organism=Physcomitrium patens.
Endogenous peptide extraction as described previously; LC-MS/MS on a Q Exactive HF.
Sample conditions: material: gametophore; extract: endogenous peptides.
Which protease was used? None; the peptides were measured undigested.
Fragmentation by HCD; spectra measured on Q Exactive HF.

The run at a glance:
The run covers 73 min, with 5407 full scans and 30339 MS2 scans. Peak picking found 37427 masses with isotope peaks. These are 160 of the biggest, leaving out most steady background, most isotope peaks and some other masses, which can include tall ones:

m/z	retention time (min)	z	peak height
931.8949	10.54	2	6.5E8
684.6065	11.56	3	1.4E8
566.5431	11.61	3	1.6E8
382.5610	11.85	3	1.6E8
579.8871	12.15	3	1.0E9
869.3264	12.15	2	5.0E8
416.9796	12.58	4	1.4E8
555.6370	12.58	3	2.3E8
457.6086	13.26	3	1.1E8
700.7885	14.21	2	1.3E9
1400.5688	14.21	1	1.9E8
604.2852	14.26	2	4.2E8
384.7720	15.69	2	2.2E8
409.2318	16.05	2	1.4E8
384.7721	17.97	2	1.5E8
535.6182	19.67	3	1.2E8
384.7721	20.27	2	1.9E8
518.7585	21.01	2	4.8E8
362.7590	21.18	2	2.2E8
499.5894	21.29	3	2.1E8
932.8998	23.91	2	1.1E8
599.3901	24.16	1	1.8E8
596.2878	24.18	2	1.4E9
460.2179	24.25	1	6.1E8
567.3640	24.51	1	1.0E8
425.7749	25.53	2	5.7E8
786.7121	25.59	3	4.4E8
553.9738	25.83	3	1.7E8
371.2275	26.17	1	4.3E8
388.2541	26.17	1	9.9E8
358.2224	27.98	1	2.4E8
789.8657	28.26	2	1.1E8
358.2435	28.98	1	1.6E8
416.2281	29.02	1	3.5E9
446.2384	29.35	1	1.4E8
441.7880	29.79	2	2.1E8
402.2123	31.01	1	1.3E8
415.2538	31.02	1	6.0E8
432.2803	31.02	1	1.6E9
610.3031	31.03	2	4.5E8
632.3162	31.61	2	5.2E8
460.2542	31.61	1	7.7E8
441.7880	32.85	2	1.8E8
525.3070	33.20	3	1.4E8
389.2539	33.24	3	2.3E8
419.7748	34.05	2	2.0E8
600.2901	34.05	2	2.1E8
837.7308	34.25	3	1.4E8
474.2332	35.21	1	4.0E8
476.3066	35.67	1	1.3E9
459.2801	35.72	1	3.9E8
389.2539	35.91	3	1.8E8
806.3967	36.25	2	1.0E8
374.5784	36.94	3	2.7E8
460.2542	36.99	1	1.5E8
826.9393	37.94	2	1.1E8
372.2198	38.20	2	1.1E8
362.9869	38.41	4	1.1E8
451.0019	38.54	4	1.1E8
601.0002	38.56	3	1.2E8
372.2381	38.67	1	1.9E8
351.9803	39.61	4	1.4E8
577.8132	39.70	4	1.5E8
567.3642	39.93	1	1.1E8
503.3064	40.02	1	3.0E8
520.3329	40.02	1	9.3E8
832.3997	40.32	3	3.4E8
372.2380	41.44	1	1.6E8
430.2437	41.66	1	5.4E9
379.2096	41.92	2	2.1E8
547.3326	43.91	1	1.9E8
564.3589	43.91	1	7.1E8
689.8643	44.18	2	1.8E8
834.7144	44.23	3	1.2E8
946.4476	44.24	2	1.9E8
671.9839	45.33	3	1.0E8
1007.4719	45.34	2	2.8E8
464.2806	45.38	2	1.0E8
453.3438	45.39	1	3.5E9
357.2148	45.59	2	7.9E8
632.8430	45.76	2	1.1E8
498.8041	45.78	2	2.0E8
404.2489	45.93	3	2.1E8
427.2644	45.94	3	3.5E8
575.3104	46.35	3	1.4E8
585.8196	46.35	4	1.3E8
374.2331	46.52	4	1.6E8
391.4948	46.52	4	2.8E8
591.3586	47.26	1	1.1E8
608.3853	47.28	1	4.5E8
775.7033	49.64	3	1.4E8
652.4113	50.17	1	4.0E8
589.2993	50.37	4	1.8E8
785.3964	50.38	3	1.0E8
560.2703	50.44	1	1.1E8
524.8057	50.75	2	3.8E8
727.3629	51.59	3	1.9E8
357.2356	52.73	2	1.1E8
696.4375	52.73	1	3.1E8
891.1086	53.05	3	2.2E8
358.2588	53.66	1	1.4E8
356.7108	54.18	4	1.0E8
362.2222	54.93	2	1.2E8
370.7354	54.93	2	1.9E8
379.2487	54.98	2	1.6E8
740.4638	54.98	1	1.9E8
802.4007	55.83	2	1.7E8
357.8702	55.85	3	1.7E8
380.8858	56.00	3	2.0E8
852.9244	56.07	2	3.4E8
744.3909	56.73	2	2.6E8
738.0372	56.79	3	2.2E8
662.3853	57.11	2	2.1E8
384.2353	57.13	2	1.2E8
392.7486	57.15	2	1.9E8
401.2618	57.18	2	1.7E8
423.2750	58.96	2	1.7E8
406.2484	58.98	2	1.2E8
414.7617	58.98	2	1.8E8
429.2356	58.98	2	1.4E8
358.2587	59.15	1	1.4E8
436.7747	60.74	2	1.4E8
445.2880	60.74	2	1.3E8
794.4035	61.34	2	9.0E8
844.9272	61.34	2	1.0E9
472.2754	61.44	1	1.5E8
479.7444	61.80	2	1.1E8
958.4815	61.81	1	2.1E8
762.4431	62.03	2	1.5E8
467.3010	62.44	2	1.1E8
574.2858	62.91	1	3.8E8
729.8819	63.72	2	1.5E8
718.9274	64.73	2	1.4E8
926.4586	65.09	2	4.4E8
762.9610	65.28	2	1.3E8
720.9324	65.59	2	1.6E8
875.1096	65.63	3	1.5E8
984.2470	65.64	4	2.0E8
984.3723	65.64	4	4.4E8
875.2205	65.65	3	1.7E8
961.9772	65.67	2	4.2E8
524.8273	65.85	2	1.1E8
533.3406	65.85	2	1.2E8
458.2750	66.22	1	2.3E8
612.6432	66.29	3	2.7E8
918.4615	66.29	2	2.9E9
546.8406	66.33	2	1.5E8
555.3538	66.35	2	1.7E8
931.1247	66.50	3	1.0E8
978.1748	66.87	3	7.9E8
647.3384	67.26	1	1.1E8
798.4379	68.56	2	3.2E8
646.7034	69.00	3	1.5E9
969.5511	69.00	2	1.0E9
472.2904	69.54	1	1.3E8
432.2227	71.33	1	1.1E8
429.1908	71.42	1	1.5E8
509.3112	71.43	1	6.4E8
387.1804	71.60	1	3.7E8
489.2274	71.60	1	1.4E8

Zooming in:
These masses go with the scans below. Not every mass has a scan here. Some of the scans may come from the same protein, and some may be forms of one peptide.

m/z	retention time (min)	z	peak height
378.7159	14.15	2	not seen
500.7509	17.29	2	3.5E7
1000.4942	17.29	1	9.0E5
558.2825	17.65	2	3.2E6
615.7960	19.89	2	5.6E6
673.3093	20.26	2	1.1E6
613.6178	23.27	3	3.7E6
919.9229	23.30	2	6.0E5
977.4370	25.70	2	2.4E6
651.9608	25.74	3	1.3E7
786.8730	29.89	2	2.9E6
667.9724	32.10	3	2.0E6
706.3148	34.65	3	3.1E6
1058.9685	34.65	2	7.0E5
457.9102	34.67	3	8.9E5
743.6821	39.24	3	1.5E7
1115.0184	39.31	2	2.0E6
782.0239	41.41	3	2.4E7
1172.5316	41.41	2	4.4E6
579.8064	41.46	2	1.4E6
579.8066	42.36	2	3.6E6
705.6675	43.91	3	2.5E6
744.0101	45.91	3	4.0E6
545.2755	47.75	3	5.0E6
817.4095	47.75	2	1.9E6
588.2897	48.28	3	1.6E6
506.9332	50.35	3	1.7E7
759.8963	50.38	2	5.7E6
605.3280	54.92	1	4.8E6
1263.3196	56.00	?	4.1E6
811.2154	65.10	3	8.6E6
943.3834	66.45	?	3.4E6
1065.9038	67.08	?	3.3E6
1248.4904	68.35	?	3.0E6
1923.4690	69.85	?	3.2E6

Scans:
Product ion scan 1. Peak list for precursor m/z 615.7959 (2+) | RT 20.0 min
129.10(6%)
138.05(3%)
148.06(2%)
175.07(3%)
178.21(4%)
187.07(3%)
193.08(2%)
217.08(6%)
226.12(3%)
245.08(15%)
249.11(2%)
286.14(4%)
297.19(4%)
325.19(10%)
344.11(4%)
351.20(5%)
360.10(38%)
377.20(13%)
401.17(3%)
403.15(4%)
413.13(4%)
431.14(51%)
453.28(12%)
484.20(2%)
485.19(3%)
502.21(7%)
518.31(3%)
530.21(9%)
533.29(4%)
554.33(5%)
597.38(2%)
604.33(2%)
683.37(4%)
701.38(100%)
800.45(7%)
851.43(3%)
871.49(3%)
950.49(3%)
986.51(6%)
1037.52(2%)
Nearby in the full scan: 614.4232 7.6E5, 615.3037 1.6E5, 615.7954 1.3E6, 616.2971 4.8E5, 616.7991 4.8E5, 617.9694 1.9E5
Candidates:
1. DEDAVPAGVKTE (firm, 99%)
Fragment assignments: 701.38 (y7), 431.14 (b4), 360.10 (b3), 245.08 (b2), 377.20 (y3), 453.28 (internal-PAGVK), 325.19 (internal-VPAG), 530.21 (b5), 800.45 (y8), 502.21 (a5), 217.08 (a2), 986.51 (y10), 351.20 (y7++), 554.33 (internal-PAGVKT), 533.29 (y5), 683.37 (y7-H2O), 403.15 (a4), 286.14 (internal-DAV), 413.13 (b4-H2O), 226.12 (internal-PAG), 187.07 (internal-DA), 871.49 (y9), 604.33 (y6), 249.11 (y2), 148.06 (y1)

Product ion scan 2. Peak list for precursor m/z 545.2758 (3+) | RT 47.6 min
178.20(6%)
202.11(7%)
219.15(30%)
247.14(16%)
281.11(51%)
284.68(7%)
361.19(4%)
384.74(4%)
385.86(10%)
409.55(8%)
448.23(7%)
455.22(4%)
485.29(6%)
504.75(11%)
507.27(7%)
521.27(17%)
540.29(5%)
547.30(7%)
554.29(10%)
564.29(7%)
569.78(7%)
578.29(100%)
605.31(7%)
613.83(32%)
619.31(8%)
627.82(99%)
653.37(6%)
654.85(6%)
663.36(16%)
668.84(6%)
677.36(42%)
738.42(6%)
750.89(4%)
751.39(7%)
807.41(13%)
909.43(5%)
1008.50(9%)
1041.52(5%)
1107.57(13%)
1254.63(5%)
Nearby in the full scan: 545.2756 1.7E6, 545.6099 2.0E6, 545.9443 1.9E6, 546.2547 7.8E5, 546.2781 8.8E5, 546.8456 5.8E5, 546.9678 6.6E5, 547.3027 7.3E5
Candidates:
1. FVNNKGFPHNVVFD (firm, 99%)
Fragment assignments: 578.29 (b10++), 627.82 (b11++), 281.11 (y2), 677.36 (b12++), 219.15 (a2), 521.27 (b9++), 247.14 (b2), 807.41 (b7), 619.31 (b11-NH3++), 569.78 (b10-NH3++), 547.30 (internal-PHNVV), 751.39 (b13++ isotope), 448.23 (internal-PHNV), 668.84 (b12-NH3++), 1254.63 (b11), 1041.52 (b9), 361.19 (b3), 750.89 (b13++)

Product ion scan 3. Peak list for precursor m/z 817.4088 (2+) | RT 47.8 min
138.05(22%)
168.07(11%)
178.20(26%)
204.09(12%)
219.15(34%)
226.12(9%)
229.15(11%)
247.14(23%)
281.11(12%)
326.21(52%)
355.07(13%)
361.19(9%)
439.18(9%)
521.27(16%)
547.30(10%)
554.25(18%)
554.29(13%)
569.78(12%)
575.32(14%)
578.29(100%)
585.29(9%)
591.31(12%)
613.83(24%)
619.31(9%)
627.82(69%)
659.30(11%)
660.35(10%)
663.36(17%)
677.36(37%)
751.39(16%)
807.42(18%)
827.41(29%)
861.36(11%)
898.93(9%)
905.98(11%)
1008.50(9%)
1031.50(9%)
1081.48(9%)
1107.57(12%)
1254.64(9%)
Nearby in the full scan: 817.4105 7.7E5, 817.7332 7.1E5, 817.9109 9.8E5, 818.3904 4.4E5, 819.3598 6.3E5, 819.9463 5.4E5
The same neutral mass as scan 2, at another charge and at about the same time. Shared peaks include scan 2's b3, b7, b9++, b10++, b11, b11++, b12++ and y2.
Candidates:
1. FVNNKGFPHNVVFD (firm, 99%)
Fragment assignments: 578.29 (b10++), 627.82 (b11++), 677.36 (b12++), 219.15 (a2), 827.41 (y7), 247.14 (b2), 807.42 (b7), 521.27 (b9++), 569.78 (b10-NH3++), 281.11 (y2), 547.30 (internal-PHNVV), 660.35 (b6), 619.31 (b11-NH3++), 1031.50 (y9), 1254.64 (b11), 361.19 (b3)

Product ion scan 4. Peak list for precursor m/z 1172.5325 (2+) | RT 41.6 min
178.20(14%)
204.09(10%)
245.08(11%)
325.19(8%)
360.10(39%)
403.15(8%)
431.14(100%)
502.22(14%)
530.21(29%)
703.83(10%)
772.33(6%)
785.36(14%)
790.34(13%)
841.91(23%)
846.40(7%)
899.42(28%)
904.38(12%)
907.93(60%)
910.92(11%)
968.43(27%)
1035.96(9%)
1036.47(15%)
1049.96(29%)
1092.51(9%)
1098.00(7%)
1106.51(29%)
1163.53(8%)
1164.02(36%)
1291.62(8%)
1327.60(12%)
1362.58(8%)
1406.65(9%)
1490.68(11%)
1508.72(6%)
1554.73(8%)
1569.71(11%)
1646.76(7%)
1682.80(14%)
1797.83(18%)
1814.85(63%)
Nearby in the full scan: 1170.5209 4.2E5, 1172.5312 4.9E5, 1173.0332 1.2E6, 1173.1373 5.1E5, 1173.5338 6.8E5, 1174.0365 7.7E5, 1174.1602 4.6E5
Relative to scan 1, the neutral mass is about 1113.47 Da heavier. Shared peaks include that scan's b2, b3, b4 and b5. Moved by the same mass, divided by the ion's charge: scan 1's y2 to 1362.58 (y11 here), y3 to 1490.68 (y12 here), y5 to 1646.76 (y14 here), y7 to 1814.85 (y16 here), y7++ to 907.93 (y16++ here).
Candidates:
1. DEDAVPAGVKTEDINHEDYLN (firm, 99%)
Fragment assignments: 431.14 (b4), 1814.85 (y16), 907.93 (y16++), 360.10 (b3), 1164.02 (parent-NH3++), 1049.96 (b19++), 530.21 (b5), 1106.51 (b20++), 899.42 (y16-NH3++), 968.43 (b18++), 1797.83 (y16-NH3), 502.22 (a5), 790.34 (y6), 1327.60 (b13), 904.38 (y7), 1490.68 (y12), 245.08 (b2), 910.92 (b17++), 1163.53 (parent-H2O++), 403.15 (a4), 325.19 (internal-VPAG), 1554.73 (b15), 1362.58 (y11), 846.40 (b16++), 1098.00 (b20-NH3++), 1646.76 (y14), 772.33 (y6-H2O)

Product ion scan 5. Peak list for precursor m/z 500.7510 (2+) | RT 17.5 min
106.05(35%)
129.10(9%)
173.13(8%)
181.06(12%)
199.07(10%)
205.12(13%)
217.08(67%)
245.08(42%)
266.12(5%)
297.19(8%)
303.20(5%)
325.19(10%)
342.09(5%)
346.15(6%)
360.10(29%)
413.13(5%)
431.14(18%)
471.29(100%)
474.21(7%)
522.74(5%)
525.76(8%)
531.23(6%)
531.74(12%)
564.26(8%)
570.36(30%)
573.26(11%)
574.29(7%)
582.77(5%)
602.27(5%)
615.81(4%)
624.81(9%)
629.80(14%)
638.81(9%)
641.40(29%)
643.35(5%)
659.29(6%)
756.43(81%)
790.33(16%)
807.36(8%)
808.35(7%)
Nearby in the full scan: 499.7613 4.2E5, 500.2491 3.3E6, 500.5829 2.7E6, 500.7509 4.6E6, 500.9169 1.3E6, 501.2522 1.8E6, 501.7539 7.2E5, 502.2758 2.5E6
Against scan 1, this peptide measures about 230.09 Da lighter. Shared peaks include that scan's b2, b3 and b4. Moved by the same mass: that scan's y5 to 303.20 (y3 here), y7 to 471.29 (y5 here), y8 to 570.36 (y6 here), y9 to 641.40 (y7 here), y10 to 756.43 (y8 here).
Candidates:
1. DEDAVPAGVK (firm, 98%)
Fragment assignments: 471.29 (y5), 756.43 (y8), 217.08 (a2), 245.08 (b2), 570.36 (y6), 360.10 (b3), 641.40 (y7), 431.14 (b4), 325.19 (internal-VPAG), 129.10 (y1-H2O), 303.20 (y3), 342.09 (b3-H2O), 413.13 (b4-H2O)

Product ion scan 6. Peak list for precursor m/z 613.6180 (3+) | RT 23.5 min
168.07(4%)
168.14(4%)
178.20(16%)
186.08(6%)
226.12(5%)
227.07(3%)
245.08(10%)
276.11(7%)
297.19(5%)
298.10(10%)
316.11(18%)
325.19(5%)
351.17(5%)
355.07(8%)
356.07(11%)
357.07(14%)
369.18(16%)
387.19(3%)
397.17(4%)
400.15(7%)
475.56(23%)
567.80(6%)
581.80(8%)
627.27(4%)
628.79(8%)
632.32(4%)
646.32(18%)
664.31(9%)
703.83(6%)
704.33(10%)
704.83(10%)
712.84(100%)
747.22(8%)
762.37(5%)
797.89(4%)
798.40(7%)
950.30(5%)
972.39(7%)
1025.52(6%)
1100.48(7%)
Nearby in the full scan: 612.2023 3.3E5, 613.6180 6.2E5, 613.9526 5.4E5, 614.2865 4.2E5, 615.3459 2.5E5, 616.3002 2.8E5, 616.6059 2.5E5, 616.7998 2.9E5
Candidates:
1. EDAVPAGVKTEDINHED (firm, 99%)
Fragment assignments: 712.84 (y13++), 316.11 (b3), 704.83 (y13-NH3++ isotope), 245.08 (b2), 298.10 (b3-H2O), 704.33 (y13-NH3++), 664.31 (y12++), 628.79 (y11++), 972.39 (y8), 400.15 (y3), 1100.48 (y9), 798.40 (y15++ isotope), 703.83 (y13-H2O++), 325.19 (internal-VPAG), 226.12 (internal-PAG), 762.37 (y14++), 797.89 (y15++), 627.27 (y5), 397.17 (b4-H2O), 227.07 (b2-H2O)

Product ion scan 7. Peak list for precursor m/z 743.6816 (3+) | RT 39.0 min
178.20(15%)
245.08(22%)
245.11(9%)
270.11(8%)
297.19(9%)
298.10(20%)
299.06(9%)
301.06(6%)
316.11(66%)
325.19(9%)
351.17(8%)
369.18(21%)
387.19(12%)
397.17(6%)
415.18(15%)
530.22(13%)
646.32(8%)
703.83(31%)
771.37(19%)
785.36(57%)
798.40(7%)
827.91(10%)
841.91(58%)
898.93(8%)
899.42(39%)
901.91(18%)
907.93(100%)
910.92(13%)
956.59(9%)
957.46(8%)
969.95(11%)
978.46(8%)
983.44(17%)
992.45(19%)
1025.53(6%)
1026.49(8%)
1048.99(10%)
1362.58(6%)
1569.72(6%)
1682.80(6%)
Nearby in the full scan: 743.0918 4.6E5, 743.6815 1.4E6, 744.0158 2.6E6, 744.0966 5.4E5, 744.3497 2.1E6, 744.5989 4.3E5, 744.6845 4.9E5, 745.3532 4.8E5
Relative to scan 4, the neutral mass is about 115.03 Da lighter. The peaks in common include that scan's y11 and y16++. Moved by the same mass, divided by the ion's charge: that scan's b3 to 245.08 (b2 here), b4 to 316.11 (b3 here), b5 to 415.18 (b4 here), b18++ to 910.92 (b17++ here), b19++ to 992.45 (b18++ here).
Candidates:
1. EDAVPAGVKTEDINHEDYLN (good, 90%)
Fragment assignments: 907.93 (y16++), 316.11 (b3), 899.42 (y16-NH3++), 245.08 (b2), 298.10 (b3-H2O), 992.45 (b18++), 901.91 (b17-H2O++), 983.44 (b18-H2O++), 415.18 (b4), 910.92 (b17++), 387.19 (a4), 1048.99 (b19++), 325.19 (internal-VPAG), 957.46 (y17++), 898.93 (y16-H2O++), 1362.58 (y11), 397.17 (b4-H2O)

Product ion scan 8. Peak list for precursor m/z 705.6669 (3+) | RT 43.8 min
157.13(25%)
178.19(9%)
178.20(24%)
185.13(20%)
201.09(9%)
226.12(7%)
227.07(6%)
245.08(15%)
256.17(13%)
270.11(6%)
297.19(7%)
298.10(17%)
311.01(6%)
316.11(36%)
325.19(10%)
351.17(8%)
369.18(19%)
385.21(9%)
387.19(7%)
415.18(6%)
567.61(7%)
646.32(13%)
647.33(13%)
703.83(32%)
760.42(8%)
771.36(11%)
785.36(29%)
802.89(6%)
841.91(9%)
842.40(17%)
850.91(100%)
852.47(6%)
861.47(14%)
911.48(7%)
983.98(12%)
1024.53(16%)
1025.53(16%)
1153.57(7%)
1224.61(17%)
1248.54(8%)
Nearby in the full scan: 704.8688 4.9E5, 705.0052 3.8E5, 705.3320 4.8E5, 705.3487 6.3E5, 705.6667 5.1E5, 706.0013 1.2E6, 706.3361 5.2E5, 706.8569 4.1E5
Against scan 7, the neutral mass is about 114.04 Da lighter. Recurring here: that scan's b2, b3 and b4. Moved by the same mass, divided by the ion's charge: that scan's y11 to 1248.54 (y10 here), y16++ to 850.91 (y15++ here).
Candidates:
1. EDAVPAGVKTEDINHEDYL (tentative, 60%)
Fragment assignments: 850.91 (y15++), 316.11 (b3), 842.40 (y15-NH3++), 298.10 (b3-H2O), 245.08 (b2), 325.19 (internal-VPAG), 841.91 (y15-H2O++), 1248.54 (y10), 387.19 (a4), 226.12 (internal-PAG), 227.07 (b2-H2O), 415.18 (b4)

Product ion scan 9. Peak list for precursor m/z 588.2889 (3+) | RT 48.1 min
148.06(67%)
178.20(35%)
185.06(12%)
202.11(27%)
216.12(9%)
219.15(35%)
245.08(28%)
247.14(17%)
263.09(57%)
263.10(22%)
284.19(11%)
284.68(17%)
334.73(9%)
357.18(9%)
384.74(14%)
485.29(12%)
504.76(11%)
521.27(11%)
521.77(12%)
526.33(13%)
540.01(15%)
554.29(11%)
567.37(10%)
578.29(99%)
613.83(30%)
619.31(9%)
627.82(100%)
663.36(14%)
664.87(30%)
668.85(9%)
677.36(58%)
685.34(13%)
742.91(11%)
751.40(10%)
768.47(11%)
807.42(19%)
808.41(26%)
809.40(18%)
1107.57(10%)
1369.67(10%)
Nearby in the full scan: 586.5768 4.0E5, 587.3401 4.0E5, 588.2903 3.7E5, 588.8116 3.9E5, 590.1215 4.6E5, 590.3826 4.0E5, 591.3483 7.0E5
Against scan 2, the neutral mass is about 129.04 Da heavier. Recurring here: scan 2's b2, b7, b9++, b10++, b11++ and b12++.
Candidates:
1. FVNNKGFPHNVVFDE (firm, 99%)
Fragment assignments: 627.82 (b11++), 578.29 (b10++), 148.06 (y1), 677.36 (b12++), 263.09 (y2), 219.15 (a2), 245.08 (y2-H2O), 808.41 (b14++), 263.10 (internal-FD), 807.42 (b7), 247.14 (b2), 521.77 (b9++ isotope), 521.27 (b9++), 619.31 (b11-NH3++), 668.85 (b12-NH3++)

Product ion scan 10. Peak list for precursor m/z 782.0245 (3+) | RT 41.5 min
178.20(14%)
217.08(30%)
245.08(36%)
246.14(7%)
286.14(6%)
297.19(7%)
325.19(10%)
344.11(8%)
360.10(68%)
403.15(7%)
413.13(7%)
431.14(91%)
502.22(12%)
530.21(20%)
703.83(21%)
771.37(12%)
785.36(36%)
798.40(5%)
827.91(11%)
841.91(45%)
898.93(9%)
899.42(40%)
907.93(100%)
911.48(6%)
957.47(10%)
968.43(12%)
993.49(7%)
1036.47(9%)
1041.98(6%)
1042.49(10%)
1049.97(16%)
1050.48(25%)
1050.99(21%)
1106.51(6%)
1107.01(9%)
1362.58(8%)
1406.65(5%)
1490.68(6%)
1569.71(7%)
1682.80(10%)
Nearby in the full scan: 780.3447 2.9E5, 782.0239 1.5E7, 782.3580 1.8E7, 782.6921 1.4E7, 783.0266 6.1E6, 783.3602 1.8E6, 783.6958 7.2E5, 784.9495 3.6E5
Same neutral mass as scan 4, at another charge and at about the same time. Shared peaks include that scan's b4, b5, b18++, b19++, b20++, y11, y12 and y16++.
Candidates:
1. DEDAVPAGVKTEDINHEDYLN (good, 90%)
Fragment assignments: 907.93 (y16++), 431.14 (b4), 360.10 (b3), 899.42 (y16-NH3++), 245.08 (b2), 217.08 (a2), 1050.48 (b19++ isotope), 530.21 (b5), 1049.97 (b19++), 968.43 (b18++), 502.22 (a5), 1042.49 (y19-NH3++ isotope), 325.19 (internal-VPAG), 957.47 (y17++), 1107.01 (b20++ isotope), 898.93 (y16-H2O++), 1362.58 (y11), 413.13 (b4-H2O), 403.15 (a4), 246.14 (y2), 1041.98 (y19-NH3++), 1490.68 (y12), 1106.51 (b20++), 286.14 (internal-DAV)

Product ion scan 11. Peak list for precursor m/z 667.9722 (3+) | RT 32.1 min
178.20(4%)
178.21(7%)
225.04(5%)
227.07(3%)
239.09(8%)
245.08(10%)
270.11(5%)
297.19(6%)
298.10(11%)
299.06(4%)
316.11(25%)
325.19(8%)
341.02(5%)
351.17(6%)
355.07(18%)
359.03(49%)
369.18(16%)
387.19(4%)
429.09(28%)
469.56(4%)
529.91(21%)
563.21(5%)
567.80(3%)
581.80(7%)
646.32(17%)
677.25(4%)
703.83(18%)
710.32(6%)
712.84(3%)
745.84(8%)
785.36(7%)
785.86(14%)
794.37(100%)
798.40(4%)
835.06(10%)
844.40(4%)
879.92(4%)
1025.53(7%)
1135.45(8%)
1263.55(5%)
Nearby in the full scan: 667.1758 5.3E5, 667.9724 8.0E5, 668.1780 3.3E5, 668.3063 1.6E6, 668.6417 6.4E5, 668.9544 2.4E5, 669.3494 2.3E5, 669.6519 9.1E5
Relative to scan 6, the neutral mass is about 163.06 Da heavier. The peaks in common include scan 6's b2 and b3. Moved by the same mass, divided by the ion's charge: scan 6's y3 to 563.21 (y4 here), y8 to 1135.45 (y9 here), y9 to 1263.55 (y10 here), y11++ to 710.32 (y12++ here), y12++ to 745.84 (y13++ here).
Candidates:
1. EDAVPAGVKTEDINHEDY (firm, 99%)
Fragment assignments: 794.37 (y14++), 316.11 (b3), 785.86 (y14-NH3++), 298.10 (b3-H2O), 245.08 (b2), 1135.45 (y9), 745.84 (y13++), 325.19 (internal-VPAG), 785.36 (y14-H2O++), 710.32 (y12++), 563.21 (y4), 1263.55 (y10), 677.25 (y5), 844.40 (b16-H2O++), 227.07 (b2-H2O)

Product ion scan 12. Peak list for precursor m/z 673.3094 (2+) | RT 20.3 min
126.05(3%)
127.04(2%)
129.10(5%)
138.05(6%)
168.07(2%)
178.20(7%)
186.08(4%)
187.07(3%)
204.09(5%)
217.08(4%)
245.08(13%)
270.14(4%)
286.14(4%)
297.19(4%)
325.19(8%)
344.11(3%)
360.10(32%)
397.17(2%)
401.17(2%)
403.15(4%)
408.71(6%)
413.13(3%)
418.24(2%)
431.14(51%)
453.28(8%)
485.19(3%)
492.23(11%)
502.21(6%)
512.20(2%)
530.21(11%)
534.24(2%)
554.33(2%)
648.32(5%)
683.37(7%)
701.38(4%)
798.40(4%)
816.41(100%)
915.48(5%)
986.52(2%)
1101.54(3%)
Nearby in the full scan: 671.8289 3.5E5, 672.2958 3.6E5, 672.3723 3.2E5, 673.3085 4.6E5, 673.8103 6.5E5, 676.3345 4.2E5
Relative to scan 1, the neutral mass is about 115.03 Da heavier. Shared peaks include scan 1's b2, b3, b4 and b5. Shifted by that mass, divided by the ion's charge: scan 1's y3 to 492.23 (y4 here), y5 to 648.32 (y6 here), y7 to 816.41 (y8 here), y7++ to 408.71 (y8++ here), y8 to 915.48 (y9 here).
Candidates:
1. DEDAVPAGVKTED (firm, 99%)
Fragment assignments: 816.41 (y8), 431.14 (b4), 360.10 (b3), 245.08 (b2), 492.23 (y4), 530.21 (b5), 453.28 (internal-PAGVK), 325.19 (internal-VPAG), 502.21 (a5), 408.71 (y8++), 648.32 (y6), 915.48 (y9), 798.40 (y8-H2O), 217.08 (a2), 403.15 (a4), 286.14 (internal-DAV), 413.13 (b4-H2O), 187.07 (internal-DA), 1101.54 (y11), 986.52 (y10), 512.20 (b5-H2O), 554.33 (internal-PAGVKT)

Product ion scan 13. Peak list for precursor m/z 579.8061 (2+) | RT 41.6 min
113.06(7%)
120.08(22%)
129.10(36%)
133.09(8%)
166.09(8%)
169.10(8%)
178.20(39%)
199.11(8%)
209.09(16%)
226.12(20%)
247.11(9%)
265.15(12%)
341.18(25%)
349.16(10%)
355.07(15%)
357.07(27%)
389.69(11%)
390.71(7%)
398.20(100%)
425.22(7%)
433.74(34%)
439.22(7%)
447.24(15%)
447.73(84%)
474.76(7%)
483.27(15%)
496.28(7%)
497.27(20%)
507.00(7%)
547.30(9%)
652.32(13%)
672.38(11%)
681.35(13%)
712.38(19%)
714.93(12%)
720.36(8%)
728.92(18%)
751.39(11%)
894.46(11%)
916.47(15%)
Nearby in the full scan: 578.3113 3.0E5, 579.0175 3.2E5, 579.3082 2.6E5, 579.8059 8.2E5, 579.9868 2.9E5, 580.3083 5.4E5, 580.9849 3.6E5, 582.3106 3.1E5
Candidates:
1. NKGFPHNVVF (good, 95%)
Fragment assignments: 398.20 (b7++), 447.73 (b8++), 341.18 (b6++), 120.08 (F immonium), 497.27 (b9++), 226.12 (b2-NH3), 712.38 (y6), 447.24 (b4), 916.47 (y8), 681.35 (b6), 265.15 (y2), 389.69 (b7-NH3++), 894.46 (b8), 349.16 (internal-PHN), 547.30 (internal-PHNVV), 166.09 (y1), 439.22 (b8-NH3++)

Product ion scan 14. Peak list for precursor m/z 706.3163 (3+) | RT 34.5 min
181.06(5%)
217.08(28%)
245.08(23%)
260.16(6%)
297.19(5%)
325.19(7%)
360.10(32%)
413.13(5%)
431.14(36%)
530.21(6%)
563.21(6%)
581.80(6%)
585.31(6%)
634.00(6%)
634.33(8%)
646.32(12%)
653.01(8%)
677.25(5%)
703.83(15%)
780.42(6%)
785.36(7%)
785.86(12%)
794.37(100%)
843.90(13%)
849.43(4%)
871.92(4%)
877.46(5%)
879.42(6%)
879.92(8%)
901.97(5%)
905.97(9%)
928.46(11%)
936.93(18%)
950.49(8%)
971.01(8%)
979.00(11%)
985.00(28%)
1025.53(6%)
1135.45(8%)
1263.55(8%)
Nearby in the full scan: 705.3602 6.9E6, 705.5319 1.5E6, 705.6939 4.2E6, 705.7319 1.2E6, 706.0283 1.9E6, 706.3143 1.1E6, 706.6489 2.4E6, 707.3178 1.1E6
Relative to scan 11, this peptide measures about 115.03 Da heavier. The peaks in common include that scan's y4, y5, y9, y10 and y14++. Moved by the same mass: scan 11's b2 to 360.10 (b3 here), b3 to 431.14 (b4 here).
Candidates:
1. DEDAVPAGVKTEDINHEDY (good, 90%)
Fragment assignments: 794.37 (y14++), 431.14 (b4), 360.10 (b3), 217.08 (a2), 245.08 (b2), 936.93 (y17++), 843.90 (y15++), 785.86 (y14-NH3++), 1135.45 (y9), 1263.55 (y10), 879.92 (y16++ isotope), 325.19 (internal-VPAG), 785.36 (y14-H2O++), 879.42 (y16++), 530.21 (b5), 563.21 (y4), 677.25 (y5), 413.13 (b4-H2O)

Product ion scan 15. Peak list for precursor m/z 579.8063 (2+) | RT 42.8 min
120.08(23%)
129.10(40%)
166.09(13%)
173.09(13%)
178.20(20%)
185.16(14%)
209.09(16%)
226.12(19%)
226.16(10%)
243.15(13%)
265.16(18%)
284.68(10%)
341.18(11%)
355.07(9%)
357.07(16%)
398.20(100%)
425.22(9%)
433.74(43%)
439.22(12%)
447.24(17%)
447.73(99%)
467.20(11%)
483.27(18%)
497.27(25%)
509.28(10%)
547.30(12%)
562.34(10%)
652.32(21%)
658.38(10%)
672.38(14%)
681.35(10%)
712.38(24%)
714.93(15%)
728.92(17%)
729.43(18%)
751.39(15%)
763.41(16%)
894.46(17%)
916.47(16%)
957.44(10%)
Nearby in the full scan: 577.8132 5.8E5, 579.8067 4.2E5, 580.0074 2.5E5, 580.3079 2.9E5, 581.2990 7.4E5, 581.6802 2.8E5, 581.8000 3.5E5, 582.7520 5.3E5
The same precursor as scan 13. Shared peaks include scan 13's b7++, b8, b8++, b9++, y1, y2, y6 and y8.
Candidates:
1. NKGFPHNVVF (good, 95%)
Fragment assignments: 398.20 (b7++), 447.73 (b8++), 497.27 (b9++), 712.38 (y6), 120.08 (F immonium), 226.12 (b2-NH3), 265.16 (y2), 447.24 (b4), 894.46 (b8), 916.47 (y8), 243.15 (b2), 166.09 (y1), 439.22 (b8-NH3++), 547.30 (internal-PHNVV), 341.18 (b6++), 681.35 (b6)

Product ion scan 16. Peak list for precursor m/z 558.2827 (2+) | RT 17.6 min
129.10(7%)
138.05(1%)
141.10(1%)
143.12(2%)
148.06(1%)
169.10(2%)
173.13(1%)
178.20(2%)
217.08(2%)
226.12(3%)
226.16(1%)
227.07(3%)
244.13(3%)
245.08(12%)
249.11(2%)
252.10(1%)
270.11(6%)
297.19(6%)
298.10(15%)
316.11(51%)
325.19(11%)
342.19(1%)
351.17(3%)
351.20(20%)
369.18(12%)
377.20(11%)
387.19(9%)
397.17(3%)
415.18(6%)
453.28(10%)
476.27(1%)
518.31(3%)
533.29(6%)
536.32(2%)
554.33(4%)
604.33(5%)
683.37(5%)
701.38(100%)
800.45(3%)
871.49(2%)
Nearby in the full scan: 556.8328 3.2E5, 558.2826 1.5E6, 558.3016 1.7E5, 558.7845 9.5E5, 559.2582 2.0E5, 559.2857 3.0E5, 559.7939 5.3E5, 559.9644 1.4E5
Relative to scan 1, this peptide measures about 115.03 Da lighter. Shared peaks include that scan's y2, y3, y5, y6, y7, y7++, y8 and y9. Moved by the same mass: that scan's b3 to 245.08 (b2 here), b4 to 316.11 (b3 here), b5 to 415.18 (b4 here).
Candidates:
1. EDAVPAGVKTE (firm, 99%)
Fragment assignments: 701.38 (y7), 316.11 (b3), 351.20 (y7++), 298.10 (b3-H2O), 245.08 (b2), 377.20 (y3), 325.19 (internal-VPAG), 453.28 (internal-PAGVK), 387.19 (a4), 415.18 (b4), 533.29 (y5), 604.33 (y6), 683.37 (y7-H2O), 554.33 (internal-PAGVKT), 800.45 (y8), 226.12 (internal-PAG), 397.17 (b4-H2O), 227.07 (b2-H2O), 871.49 (y9), 249.11 (y2), 169.10 (internal-PA), 217.08 (a2), 476.27 (y4), 342.19 (y7-H2O++), 141.10 (internal-PA-CO), 148.06 (y1)

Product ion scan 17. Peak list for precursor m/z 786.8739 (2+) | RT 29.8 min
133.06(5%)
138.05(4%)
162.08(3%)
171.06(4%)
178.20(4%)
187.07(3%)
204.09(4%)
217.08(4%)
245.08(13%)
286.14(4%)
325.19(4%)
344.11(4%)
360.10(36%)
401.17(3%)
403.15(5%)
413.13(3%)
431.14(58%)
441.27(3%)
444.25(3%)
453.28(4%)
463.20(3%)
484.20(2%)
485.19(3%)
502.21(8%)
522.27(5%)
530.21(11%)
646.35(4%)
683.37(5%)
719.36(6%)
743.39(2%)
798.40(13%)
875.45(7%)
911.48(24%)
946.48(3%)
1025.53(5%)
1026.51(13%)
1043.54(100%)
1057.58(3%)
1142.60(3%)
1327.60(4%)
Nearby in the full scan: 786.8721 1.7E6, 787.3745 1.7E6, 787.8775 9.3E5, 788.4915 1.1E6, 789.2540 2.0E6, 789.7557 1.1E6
Against scan 12, this peptide measures about 227.13 Da heavier. Shared peaks include that scan's b2, b3, b4 and b5. Moved by the same mass, divided by the ion's charge: scan 12's y4 to 719.36 (y6 here), y6 to 875.45 (y8 here), y8 to 1043.54 (y10 here), y8++ to 522.27 (y10++ here), y9 to 1142.60 (y11 here).
Candidates:
1. DEDAVPAGVKTEDIN (firm, 99%)
Fragment assignments: 1043.54 (y10), 431.14 (b4), 360.10 (b3), 1026.51 (y10-NH3), 245.08 (b2), 530.21 (b5), 502.21 (a5), 875.45 (y8), 719.36 (y6), 522.27 (y10++), 133.06 (y1), 403.15 (a4), 1025.53 (y10-H2O), 1327.60 (b13), 286.14 (internal-DAV), 325.19 (internal-VPAG), 453.28 (internal-PAGVK), 217.08 (a2), 1142.60 (y11), 413.13 (b4-H2O), 946.48 (y9), 187.07 (internal-DA)

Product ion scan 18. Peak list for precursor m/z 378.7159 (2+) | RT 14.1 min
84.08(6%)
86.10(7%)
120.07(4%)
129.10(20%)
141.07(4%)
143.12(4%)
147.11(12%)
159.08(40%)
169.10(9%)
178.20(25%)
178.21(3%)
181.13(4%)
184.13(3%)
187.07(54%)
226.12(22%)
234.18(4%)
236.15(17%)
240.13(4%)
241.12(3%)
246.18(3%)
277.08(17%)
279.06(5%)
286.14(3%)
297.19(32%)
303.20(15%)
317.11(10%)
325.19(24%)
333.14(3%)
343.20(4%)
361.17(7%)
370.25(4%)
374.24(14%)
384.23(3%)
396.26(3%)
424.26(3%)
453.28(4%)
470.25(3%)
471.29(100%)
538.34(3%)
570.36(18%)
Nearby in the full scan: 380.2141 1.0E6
Compared with scan 5, the neutral mass is about 244.07 Da lighter. Recurring here: scan 5's y3, y5 and y6. Moved by the same mass: that scan's b4 to 187.07 (b2 here).
Candidates:
1. DAVPAGVK (firm, 98%)
Fragment assignments: 471.29 (y5), 187.07 (b2), 159.08 (a2), 325.19 (internal-VPAG), 226.12 (internal-PAG), 129.10 (y1-H2O), 570.36 (y6), 236.15 (y5++), 303.20 (y3), 374.24 (y4), 147.11 (y1), 169.10 (internal-PA), 84.08 (K-NH3 immonium), 286.14 (b3), 246.18 (y2)

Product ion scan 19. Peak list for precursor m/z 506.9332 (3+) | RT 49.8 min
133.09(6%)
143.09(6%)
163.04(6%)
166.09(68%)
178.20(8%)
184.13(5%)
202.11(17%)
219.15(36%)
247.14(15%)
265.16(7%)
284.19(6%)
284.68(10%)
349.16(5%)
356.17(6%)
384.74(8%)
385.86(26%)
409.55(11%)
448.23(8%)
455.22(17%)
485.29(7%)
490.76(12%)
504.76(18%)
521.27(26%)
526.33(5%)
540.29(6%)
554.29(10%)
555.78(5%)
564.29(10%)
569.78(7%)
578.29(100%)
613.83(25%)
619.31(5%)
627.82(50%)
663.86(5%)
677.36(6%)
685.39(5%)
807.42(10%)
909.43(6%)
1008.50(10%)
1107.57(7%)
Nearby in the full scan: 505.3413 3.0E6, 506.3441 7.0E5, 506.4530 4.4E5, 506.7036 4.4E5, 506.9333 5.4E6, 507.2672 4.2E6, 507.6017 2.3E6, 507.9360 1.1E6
Against scan 3, the neutral mass is about 115.03 Da lighter. Shared peaks include that scan's b2, b7, b9++, b10++, b11++ and b12++. Shifted by that mass: scan 3's y2 to 166.09 (y1 here).
Candidates:
1. FVNNKGFPHNVVF (firm, 99%)
Fragment assignments: 578.29 (b10++), 166.09 (y1), 627.82 (b11++), 219.15 (a2), 521.27 (b9++), 247.14 (b2), 807.42 (b7), 448.23 (internal-PHNV), 569.78 (b10-NH3++), 265.16 (y2), 677.36 (b12++), 619.31 (b11-NH3++), 349.16 (internal-PHN)

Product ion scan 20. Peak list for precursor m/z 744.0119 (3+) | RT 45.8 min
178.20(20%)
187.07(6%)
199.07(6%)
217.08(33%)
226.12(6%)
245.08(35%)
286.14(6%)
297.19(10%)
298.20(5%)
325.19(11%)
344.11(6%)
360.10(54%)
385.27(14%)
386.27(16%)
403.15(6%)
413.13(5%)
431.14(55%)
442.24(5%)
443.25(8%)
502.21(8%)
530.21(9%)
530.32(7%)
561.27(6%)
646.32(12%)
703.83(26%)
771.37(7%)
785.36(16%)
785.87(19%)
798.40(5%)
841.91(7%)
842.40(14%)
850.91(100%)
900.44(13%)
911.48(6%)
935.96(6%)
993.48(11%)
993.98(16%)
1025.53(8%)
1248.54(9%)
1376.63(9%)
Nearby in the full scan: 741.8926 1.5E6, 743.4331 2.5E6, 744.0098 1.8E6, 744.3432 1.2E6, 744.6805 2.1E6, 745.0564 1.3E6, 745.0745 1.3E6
Against scan 14, the neutral mass is about 113.09 Da heavier. Shared peaks include scan 14's b2, b3, b4 and b5. Shifted by that mass, divided by the ion's charge: scan 14's y9 to 1248.54 (y10 here), y10 to 1376.63 (y11 here), y14++ to 850.91 (y15++ here), y15++ to 900.44 (y16++ here), y16++ to 935.96 (y17++ here).
Candidates:
1. DEDAVPAGVKTEDINHEDYL (good, 90%)
Fragment assignments: 850.91 (y15++), 431.14 (b4), 360.10 (b3), 245.08 (b2), 217.08 (a2), 993.98 (y18++ isotope), 842.40 (y15-NH3++), 900.44 (y16++), 325.19 (internal-VPAG), 993.48 (y18++), 1248.54 (y10), 530.21 (b5), 1376.63 (y11), 502.21 (a5), 841.91 (y15-H2O++), 403.15 (a4), 286.14 (internal-DAV), 226.12 (internal-PAG), 935.96 (y17++), 187.07 (internal-DA), 413.13 (b4-H2O)

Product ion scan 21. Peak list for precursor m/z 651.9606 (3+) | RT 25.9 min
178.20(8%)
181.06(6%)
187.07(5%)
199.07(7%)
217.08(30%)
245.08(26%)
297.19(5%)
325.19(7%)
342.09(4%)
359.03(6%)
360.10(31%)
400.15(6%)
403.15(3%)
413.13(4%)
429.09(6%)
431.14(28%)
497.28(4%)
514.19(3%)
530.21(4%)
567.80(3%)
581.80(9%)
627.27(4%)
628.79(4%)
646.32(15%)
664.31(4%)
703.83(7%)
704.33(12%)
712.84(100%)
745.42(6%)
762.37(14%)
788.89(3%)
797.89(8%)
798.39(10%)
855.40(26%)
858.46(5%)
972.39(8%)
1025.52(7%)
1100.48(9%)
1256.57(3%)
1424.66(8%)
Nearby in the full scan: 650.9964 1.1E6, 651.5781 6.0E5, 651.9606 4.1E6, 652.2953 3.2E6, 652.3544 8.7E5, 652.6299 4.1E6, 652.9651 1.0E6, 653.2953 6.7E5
Against scan 6, the neutral mass is about 115.03 Da heavier. Recurring here: scan 6's y3, y8, y9, y11++, y13++, y14++ and y15++. Moved by the same mass: scan 6's b2 to 360.10 (b3 here), b3 to 431.14 (b4 here).
Candidates:
1. DEDAVPAGVKTEDINHED (firm, 99%)
Fragment assignments: 712.84 (y13++), 360.10 (b3), 217.08 (a2), 431.14 (b4), 245.08 (b2), 855.40 (y16++), 762.37 (y14++), 704.33 (y13-NH3++), 798.39 (y15++ isotope), 1100.48 (y9), 972.39 (y8), 797.89 (y15++), 1424.66 (y13), 325.19 (internal-VPAG), 703.83 (y13-H2O++), 400.15 (y3), 187.07 (internal-DA), 530.21 (b5), 413.13 (b4-H2O), 628.79 (y11++), 664.31 (b13++), 342.09 (b3-H2O), 1256.57 (y11), 403.15 (a4), 788.89 (y15-H2O++), 514.19 (y4)

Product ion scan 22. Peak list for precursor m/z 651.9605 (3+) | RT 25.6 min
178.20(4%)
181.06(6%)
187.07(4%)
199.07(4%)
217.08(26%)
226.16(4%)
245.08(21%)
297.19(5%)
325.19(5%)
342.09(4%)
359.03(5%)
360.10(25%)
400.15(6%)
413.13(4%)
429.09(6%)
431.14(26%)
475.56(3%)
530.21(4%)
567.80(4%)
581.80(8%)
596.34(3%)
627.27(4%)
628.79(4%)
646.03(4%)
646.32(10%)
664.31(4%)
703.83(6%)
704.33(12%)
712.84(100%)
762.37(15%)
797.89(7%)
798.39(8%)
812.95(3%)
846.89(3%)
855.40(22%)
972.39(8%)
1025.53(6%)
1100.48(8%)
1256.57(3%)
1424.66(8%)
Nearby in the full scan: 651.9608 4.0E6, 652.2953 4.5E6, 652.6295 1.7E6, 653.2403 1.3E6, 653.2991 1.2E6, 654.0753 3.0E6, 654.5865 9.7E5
The same precursor as scan 21 and at about the same time. Recurring here: that scan's y9, y11, y11++, y13, y13++, y14++, y15++ and y16++.
Candidates:
1. DEDAVPAGVKTEDINHED (firm, 99%)
Fragment assignments: 712.84 (y13++), 217.08 (a2), 431.14 (b4), 360.10 (b3), 855.40 (y16++), 245.08 (b2), 762.37 (y14++), 704.33 (y13-NH3++), 1100.48 (y9), 1424.66 (y13), 798.39 (y15++ isotope), 972.39 (y8), 797.89 (y15++), 400.15 (y3), 703.83 (y13-H2O++), 325.19 (internal-VPAG), 664.31 (b13++), 530.21 (b5), 187.07 (internal-DA), 628.79 (y11++), 342.09 (b3-H2O), 413.13 (b4-H2O), 846.89 (y16-NH3++), 1256.57 (y11)

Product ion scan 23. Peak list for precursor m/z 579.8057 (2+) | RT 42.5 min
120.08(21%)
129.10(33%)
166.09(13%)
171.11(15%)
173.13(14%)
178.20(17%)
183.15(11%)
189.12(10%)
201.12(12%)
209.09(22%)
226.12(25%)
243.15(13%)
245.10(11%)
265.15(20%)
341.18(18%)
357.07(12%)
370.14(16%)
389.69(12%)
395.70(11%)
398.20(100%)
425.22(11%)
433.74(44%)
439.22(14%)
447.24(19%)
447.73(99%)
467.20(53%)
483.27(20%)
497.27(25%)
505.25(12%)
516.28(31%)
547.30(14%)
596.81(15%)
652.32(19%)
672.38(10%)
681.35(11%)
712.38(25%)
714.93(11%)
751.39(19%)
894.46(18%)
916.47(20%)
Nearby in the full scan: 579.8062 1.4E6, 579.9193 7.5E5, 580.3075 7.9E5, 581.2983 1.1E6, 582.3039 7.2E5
The same precursor as scan 13. Shared peaks include scan 13's b7++, b8, b8++, b9++, y1, y2, y6 and y8.
Candidates:
1. NKGFPHNVVF (good, 95%)
Fragment assignments: 398.20 (b7++), 447.73 (b8++), 497.27 (b9++), 226.12 (b2-NH3), 712.38 (y6), 120.08 (F immonium), 265.15 (y2), 916.47 (y8), 447.24 (b4), 894.46 (b8), 341.18 (b6++), 439.22 (b8-NH3++), 547.30 (internal-PHNVV), 166.09 (y1), 243.15 (b2), 389.69 (b7-NH3++), 681.35 (b6)

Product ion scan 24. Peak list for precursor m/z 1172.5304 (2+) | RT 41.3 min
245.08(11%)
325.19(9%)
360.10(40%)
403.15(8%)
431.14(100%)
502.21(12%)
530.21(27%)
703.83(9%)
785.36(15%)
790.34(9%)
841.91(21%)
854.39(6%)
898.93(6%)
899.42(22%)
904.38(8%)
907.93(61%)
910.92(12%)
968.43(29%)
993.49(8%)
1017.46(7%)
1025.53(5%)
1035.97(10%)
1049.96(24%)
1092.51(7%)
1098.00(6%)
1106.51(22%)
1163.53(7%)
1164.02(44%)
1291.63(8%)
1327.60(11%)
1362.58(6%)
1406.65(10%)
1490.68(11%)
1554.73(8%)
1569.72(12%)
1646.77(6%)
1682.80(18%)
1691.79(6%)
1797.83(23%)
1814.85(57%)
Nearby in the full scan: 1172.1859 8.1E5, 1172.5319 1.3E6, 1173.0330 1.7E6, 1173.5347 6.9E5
The same precursor as scan 4 and at about the same time. Shared peaks include scan 4's b20++, y6, y7, y11, y12, y14, y16 and y16++.
Candidates:
1. DEDAVPAGVKTEDINHEDYLN (firm, 99%)
Fragment assignments: 431.14 (b4), 907.93 (y16++), 1814.85 (y16), 1164.02 (parent-NH3++), 360.10 (b3), 968.43 (b18++), 530.21 (b5), 1049.96 (b19++), 1797.83 (y16-NH3), 1106.51 (b20++), 899.42 (y16-NH3++), 502.21 (a5), 910.92 (b17++), 245.08 (b2), 1327.60 (b13), 1490.68 (y12), 790.34 (y6), 325.19 (internal-VPAG), 403.15 (a4), 1554.73 (b15), 904.38 (y7), 1017.46 (y8), 1163.53 (parent-H2O++), 898.93 (y16-H2O++), 1362.58 (y11), 854.39 (b9), 1098.00 (b20-NH3++), 1691.79 (b16), 1646.77 (y14)

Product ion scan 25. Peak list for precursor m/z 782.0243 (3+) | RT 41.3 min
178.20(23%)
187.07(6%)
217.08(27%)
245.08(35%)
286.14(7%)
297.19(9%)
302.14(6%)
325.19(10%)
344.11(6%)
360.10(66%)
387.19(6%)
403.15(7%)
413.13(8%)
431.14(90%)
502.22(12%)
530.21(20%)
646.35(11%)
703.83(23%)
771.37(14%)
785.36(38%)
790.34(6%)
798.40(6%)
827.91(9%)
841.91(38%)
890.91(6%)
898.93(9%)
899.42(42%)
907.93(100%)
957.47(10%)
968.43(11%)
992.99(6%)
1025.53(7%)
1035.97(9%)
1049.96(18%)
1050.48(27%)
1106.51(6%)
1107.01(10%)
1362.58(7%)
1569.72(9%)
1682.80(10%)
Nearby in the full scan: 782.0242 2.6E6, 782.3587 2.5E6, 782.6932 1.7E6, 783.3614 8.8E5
The same precursor as scan 10 and at about the same time. Shared peaks include scan 10's b4, b5, b18++, b19++, b20++, y11, y16++ and y17++.
Candidates:
1. DEDAVPAGVKTEDINHEDYLN (good, 90%)
Fragment assignments: 907.93 (y16++), 431.14 (b4), 360.10 (b3), 899.42 (y16-NH3++), 245.08 (b2), 217.08 (a2), 530.21 (b5), 1049.96 (b19++), 502.22 (a5), 968.43 (b18++), 325.19 (internal-VPAG), 957.47 (y17++), 1107.01 (b20++ isotope), 898.93 (y16-H2O++), 413.13 (b4-H2O), 403.15 (a4), 286.14 (internal-DAV), 1362.58 (y11), 992.99 (y18++), 1106.51 (b20++), 790.34 (y6), 187.07 (internal-DA)

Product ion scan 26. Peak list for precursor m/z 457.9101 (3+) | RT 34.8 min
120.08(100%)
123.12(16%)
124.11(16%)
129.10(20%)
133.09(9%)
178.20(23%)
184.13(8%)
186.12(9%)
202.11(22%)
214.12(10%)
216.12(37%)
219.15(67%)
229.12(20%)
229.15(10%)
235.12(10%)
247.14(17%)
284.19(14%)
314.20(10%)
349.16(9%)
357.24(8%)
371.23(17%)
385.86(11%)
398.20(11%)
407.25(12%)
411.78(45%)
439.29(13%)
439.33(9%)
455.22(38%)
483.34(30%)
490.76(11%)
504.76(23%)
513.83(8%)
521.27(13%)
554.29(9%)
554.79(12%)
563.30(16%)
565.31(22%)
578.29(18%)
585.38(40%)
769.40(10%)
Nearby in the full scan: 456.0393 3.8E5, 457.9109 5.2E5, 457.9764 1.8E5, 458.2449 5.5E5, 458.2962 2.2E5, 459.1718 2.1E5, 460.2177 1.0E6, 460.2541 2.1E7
Against scan 19, the neutral mass is about 147.07 Da lighter. Shared peaks include scan 19's b2, b9++ and b10++.
Candidates:
1. FVNNKGFPHNVV (good, 90%)
Fragment assignments: 120.08 (F immonium), 219.15 (a2), 565.31 (y5), 578.29 (b10++), 247.14 (b2), 563.30 (y10++), 521.27 (b9++), 554.79 (y10-NH3++), 769.40 (y7), 349.16 (internal-PHN)

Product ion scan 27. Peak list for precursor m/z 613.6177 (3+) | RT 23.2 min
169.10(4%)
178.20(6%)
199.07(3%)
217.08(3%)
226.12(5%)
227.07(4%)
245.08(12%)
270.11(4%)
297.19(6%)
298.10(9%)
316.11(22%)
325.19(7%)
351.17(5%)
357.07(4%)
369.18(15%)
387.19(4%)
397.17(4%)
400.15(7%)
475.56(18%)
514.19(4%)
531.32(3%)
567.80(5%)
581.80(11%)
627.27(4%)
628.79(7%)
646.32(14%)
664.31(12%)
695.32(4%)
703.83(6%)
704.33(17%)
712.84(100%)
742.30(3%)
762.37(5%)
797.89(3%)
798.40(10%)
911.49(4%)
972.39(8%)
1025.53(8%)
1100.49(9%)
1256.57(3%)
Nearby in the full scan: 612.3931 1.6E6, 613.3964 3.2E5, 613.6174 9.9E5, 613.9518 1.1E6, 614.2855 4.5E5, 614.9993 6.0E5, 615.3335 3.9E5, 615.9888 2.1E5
Same precursor as scan 6 and at about the same time. Shared peaks include that scan's y5, y8, y9, y11++, y12++, y13++, y14++ and y15++.
Candidates:
1. EDAVPAGVKTEDINHED (firm, 99%)
Fragment assignments: 712.84 (y13++), 316.11 (b3), 704.33 (y13-NH3++), 245.08 (b2), 664.31 (y12++), 298.10 (b3-H2O), 1100.49 (y9), 972.39 (y8), 400.15 (y3), 325.19 (internal-VPAG), 628.79 (y11++), 703.83 (y13-H2O++), 762.37 (y14++), 226.12 (internal-PAG), 627.27 (y5), 227.07 (b2-H2O), 514.19 (y4), 397.17 (b4-H2O), 169.10 (internal-PA), 797.89 (y15++), 1256.57 (y11), 217.08 (a2), 742.30 (y6)

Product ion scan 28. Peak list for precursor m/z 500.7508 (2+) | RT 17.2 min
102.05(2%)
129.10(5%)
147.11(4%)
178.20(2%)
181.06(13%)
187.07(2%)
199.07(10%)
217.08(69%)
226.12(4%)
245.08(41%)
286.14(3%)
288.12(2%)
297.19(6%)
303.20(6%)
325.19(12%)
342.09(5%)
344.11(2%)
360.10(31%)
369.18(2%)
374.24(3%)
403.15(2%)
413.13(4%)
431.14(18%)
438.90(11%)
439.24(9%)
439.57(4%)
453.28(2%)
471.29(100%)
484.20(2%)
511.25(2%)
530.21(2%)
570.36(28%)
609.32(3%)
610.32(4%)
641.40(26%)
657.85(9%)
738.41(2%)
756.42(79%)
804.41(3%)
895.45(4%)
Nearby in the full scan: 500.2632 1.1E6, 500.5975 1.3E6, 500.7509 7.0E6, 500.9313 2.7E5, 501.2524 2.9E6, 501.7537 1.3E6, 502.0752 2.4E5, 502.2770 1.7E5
The same precursor as scan 5 and at about the same time. Recurring here: scan 5's b2, b3, b4, y3, y5, y6, y7 and y8.
Candidates:
1. DEDAVPAGVK (firm, 99%)
Fragment assignments: 471.29 (y5), 756.42 (y8), 217.08 (a2), 245.08 (b2), 360.10 (b3), 570.36 (y6), 641.40 (y7), 431.14 (b4), 325.19 (internal-VPAG), 303.20 (y3), 342.09 (b3-H2O), 129.10 (y1-H2O), 226.12 (internal-PAG), 147.11 (y1), 413.13 (b4-H2O), 286.14 (internal-DAV), 374.24 (y4), 738.41 (y8-H2O), 102.05 (E immonium), 187.07 (internal-DA), 403.15 (a4), 530.21 (b5)

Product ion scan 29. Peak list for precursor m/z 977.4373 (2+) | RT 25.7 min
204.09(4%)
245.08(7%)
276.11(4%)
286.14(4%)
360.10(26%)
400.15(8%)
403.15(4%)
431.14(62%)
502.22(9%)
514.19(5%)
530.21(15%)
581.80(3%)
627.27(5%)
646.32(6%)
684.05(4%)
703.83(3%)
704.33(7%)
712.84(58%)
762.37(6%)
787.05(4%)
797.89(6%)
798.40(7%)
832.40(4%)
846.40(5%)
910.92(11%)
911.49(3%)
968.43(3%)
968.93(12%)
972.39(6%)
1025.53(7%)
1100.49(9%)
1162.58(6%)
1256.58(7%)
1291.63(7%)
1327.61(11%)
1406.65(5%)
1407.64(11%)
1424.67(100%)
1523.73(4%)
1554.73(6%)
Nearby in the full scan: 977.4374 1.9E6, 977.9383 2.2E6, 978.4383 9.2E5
The same neutral mass as scan 21, at another charge and at about the same time. Recurring here: scan 21's y4, y8, y9, y11, y13, y13++, y14++ and y15++.
Candidates:
1. DEDAVPAGVKTEDINHED (firm, 99%)
Fragment assignments: 1424.67 (y13), 431.14 (b4), 712.84 (y13++), 360.10 (b3), 530.21 (b5), 968.93 (parent-NH3++), 910.92 (b17++), 1327.61 (b13), 1407.64 (y13-NH3), 502.22 (a5), 1100.49 (y9), 400.15 (y3), 704.33 (y13-NH3++), 1256.58 (y11), 798.40 (y15++ isotope), 245.08 (b2), 1554.73 (b15), 972.39 (y8), 762.37 (y14++), 797.89 (y15++), 514.19 (y4), 846.40 (b16++), 1406.65 (y13-H2O), 403.15 (a4), 1523.73 (y14), 286.14 (internal-DAV), 968.43 (parent-H2O++), 703.83 (y13-H2O++)

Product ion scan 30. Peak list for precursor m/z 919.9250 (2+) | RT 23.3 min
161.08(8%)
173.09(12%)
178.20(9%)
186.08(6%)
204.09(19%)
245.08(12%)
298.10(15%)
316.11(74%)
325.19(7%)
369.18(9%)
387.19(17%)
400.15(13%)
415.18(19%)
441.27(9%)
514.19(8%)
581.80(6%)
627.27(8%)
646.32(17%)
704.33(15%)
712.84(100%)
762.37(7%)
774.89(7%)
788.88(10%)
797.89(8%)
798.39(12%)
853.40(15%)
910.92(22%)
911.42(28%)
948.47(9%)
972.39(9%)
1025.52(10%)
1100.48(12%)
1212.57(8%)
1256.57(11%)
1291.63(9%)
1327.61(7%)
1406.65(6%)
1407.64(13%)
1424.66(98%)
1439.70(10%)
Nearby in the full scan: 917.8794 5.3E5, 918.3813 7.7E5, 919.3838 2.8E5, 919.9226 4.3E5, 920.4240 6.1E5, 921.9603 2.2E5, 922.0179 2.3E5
Same neutral mass as scan 6, at another charge and at about the same time. Shared peaks include scan 6's b3, y3, y5, y8, y9, y13++, y14++ and y15++.
Candidates:
1. EDAVPAGVKTEDINHED (firm, 99%)
Fragment assignments: 712.84 (y13++), 1424.66 (y13), 316.11 (b3), 911.42 (parent-NH3++), 910.92 (parent-H2O++), 415.18 (b4), 387.19 (a4), 704.33 (y13-NH3++), 298.10 (b3-H2O), 853.40 (b16++), 1407.64 (y13-NH3), 400.15 (y3), 1100.48 (y9), 798.39 (y15++ isotope), 245.08 (b2), 1256.57 (y11), 1439.70 (b14), 788.88 (b15++), 972.39 (y8), 514.19 (y4), 797.89 (y15++), 627.27 (y5), 1212.57 (b12), 325.19 (internal-VPAG), 762.37 (y14++), 1327.61 (y12), 1406.65 (y13-H2O)

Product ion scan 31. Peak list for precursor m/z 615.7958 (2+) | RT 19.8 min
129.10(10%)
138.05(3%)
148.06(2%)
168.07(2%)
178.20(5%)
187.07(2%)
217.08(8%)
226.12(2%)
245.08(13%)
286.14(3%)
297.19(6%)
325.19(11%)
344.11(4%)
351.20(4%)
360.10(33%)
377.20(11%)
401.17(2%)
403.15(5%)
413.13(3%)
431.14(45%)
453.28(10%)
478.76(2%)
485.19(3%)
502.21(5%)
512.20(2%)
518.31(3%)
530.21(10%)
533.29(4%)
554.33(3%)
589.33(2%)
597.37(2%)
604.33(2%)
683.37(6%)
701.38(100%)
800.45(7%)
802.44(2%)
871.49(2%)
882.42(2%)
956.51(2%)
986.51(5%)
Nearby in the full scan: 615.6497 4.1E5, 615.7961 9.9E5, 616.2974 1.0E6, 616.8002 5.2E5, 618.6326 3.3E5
The same precursor as scan 1 and at about the same time. The peaks in common include scan 1's y3, y5, y6, y7, y7++, y8, y9 and y10.
Candidates:
1. DEDAVPAGVKTE (firm, 99%)
Fragment assignments: 701.38 (y7), 431.14 (b4), 360.10 (b3), 245.08 (b2), 325.19 (internal-VPAG), 377.20 (y3), 453.28 (internal-PAGVK), 530.21 (b5), 217.08 (a2), 800.45 (y8), 683.37 (y7-H2O), 502.21 (a5), 986.51 (y10), 403.15 (a4), 533.29 (y5), 351.20 (y7++), 286.14 (internal-DAV), 413.13 (b4-H2O), 554.33 (internal-PAGVKT), 187.07 (internal-DA), 226.12 (internal-PAG), 604.33 (y6), 871.49 (y9), 148.06 (y1), 512.20 (b5-H2O)

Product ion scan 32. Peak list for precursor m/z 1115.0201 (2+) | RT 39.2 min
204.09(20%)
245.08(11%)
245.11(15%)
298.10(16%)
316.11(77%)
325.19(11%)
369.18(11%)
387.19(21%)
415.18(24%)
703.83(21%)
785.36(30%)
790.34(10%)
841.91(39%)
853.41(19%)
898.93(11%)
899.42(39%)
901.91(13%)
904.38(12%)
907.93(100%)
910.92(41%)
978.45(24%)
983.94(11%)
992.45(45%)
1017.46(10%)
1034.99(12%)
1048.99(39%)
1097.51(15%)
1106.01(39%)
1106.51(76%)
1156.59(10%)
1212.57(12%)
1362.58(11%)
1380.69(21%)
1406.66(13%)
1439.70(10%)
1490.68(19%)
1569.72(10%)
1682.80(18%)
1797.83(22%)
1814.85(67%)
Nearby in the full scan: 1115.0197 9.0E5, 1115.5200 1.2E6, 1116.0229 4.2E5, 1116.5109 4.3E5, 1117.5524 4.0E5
Same neutral mass as scan 7, at another charge and at about the same time. The peaks in common include scan 7's b2, b3, b4, b17++, b18++, b19++, y11 and y16++.
Candidates:
1. EDAVPAGVKTEDINHEDYLN (firm, 99%)
Fragment assignments: 907.93 (y16++), 316.11 (b3), 1106.51 (parent-NH3++), 1814.85 (y16), 992.45 (b18++), 910.92 (b17++), 1106.01 (parent-H2O++), 899.42 (y16-NH3++), 1048.99 (b19++), 415.18 (b4), 1797.83 (y16-NH3), 387.19 (a4), 1490.68 (y12), 853.41 (b16++), 298.10 (b3-H2O), 901.91 (b17-H2O++), 904.38 (y7), 1212.57 (b12), 1362.58 (y11), 245.08 (b2), 325.19 (internal-VPAG), 898.93 (y16-H2O++), 983.94 (b18-NH3++), 1439.70 (b14), 790.34 (y6), 1017.46 (y8)

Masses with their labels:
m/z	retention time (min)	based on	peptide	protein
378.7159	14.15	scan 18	DAVPAGVK	PETE
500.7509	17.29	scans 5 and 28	DEDAVPAGVK	PETE
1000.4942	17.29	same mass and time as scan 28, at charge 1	DEDAVPAGVK	PETE
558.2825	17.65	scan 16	EDAVPAGVKTE	PETE
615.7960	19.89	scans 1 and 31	DEDAVPAGVKTE	PETE
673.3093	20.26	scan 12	DEDAVPAGVKTED	PETE
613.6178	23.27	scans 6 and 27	EDAVPAGVKTEDINHED	PETE
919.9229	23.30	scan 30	EDAVPAGVKTEDINHED	PETE
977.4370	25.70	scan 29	DEDAVPAGVKTEDINHED	PETE
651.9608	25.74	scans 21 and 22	DEDAVPAGVKTEDINHED	PETE
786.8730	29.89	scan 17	DEDAVPAGVKTEDIN	PETE
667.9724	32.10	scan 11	EDAVPAGVKTEDINHEDY	PETE
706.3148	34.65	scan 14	DEDAVPAGVKTEDINHEDY	PETE
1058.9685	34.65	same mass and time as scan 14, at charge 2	DEDAVPAGVKTEDINHEDY	PETE
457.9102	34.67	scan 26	FVNNKGFPHNVV	PETE
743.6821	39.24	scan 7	EDAVPAGVKTEDINHEDYLN	PETE
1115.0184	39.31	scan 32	EDAVPAGVKTEDINHEDYLN	PETE
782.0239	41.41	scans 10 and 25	DEDAVPAGVKTEDINHEDYLN	PETE
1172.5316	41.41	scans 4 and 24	DEDAVPAGVKTEDINHEDYLN	PETE
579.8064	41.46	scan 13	NKGFPHNVVF	PETE
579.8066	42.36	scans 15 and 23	NKGFPHNVVF	PETE
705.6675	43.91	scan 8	EDAVPAGVKTEDINHEDYL (uncertain)	PETE, if the peptide is right
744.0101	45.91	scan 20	DEDAVPAGVKTEDINHEDYL	PETE
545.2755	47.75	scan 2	FVNNKGFPHNVVFD	PETE
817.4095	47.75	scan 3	FVNNKGFPHNVVFD	PETE
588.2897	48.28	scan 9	FVNNKGFPHNVVFDE	PETE
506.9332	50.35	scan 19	FVNNKGFPHNVVF	PETE
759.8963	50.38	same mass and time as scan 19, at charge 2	FVNNKGFPHNVVF	PETE
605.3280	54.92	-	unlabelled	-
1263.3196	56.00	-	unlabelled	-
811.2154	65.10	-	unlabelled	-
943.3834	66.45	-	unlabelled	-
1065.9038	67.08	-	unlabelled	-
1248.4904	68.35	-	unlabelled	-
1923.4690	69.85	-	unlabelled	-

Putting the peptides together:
- Scans 1, 2, 3, 4, 5, 6, 7, 9, 10, 11, 12, 13, 14, 15, 16, 17, 18, 19, 20, 21, 22, 23, 24, 25, 26, 27, 28, 29, 30, 31 and 32: 18 peptides of Plastocyanin, chloroplastic (PETE, Q9SXW9). These scans cover residues 100-133 of its 168 residues. Scan 8 may belong here too.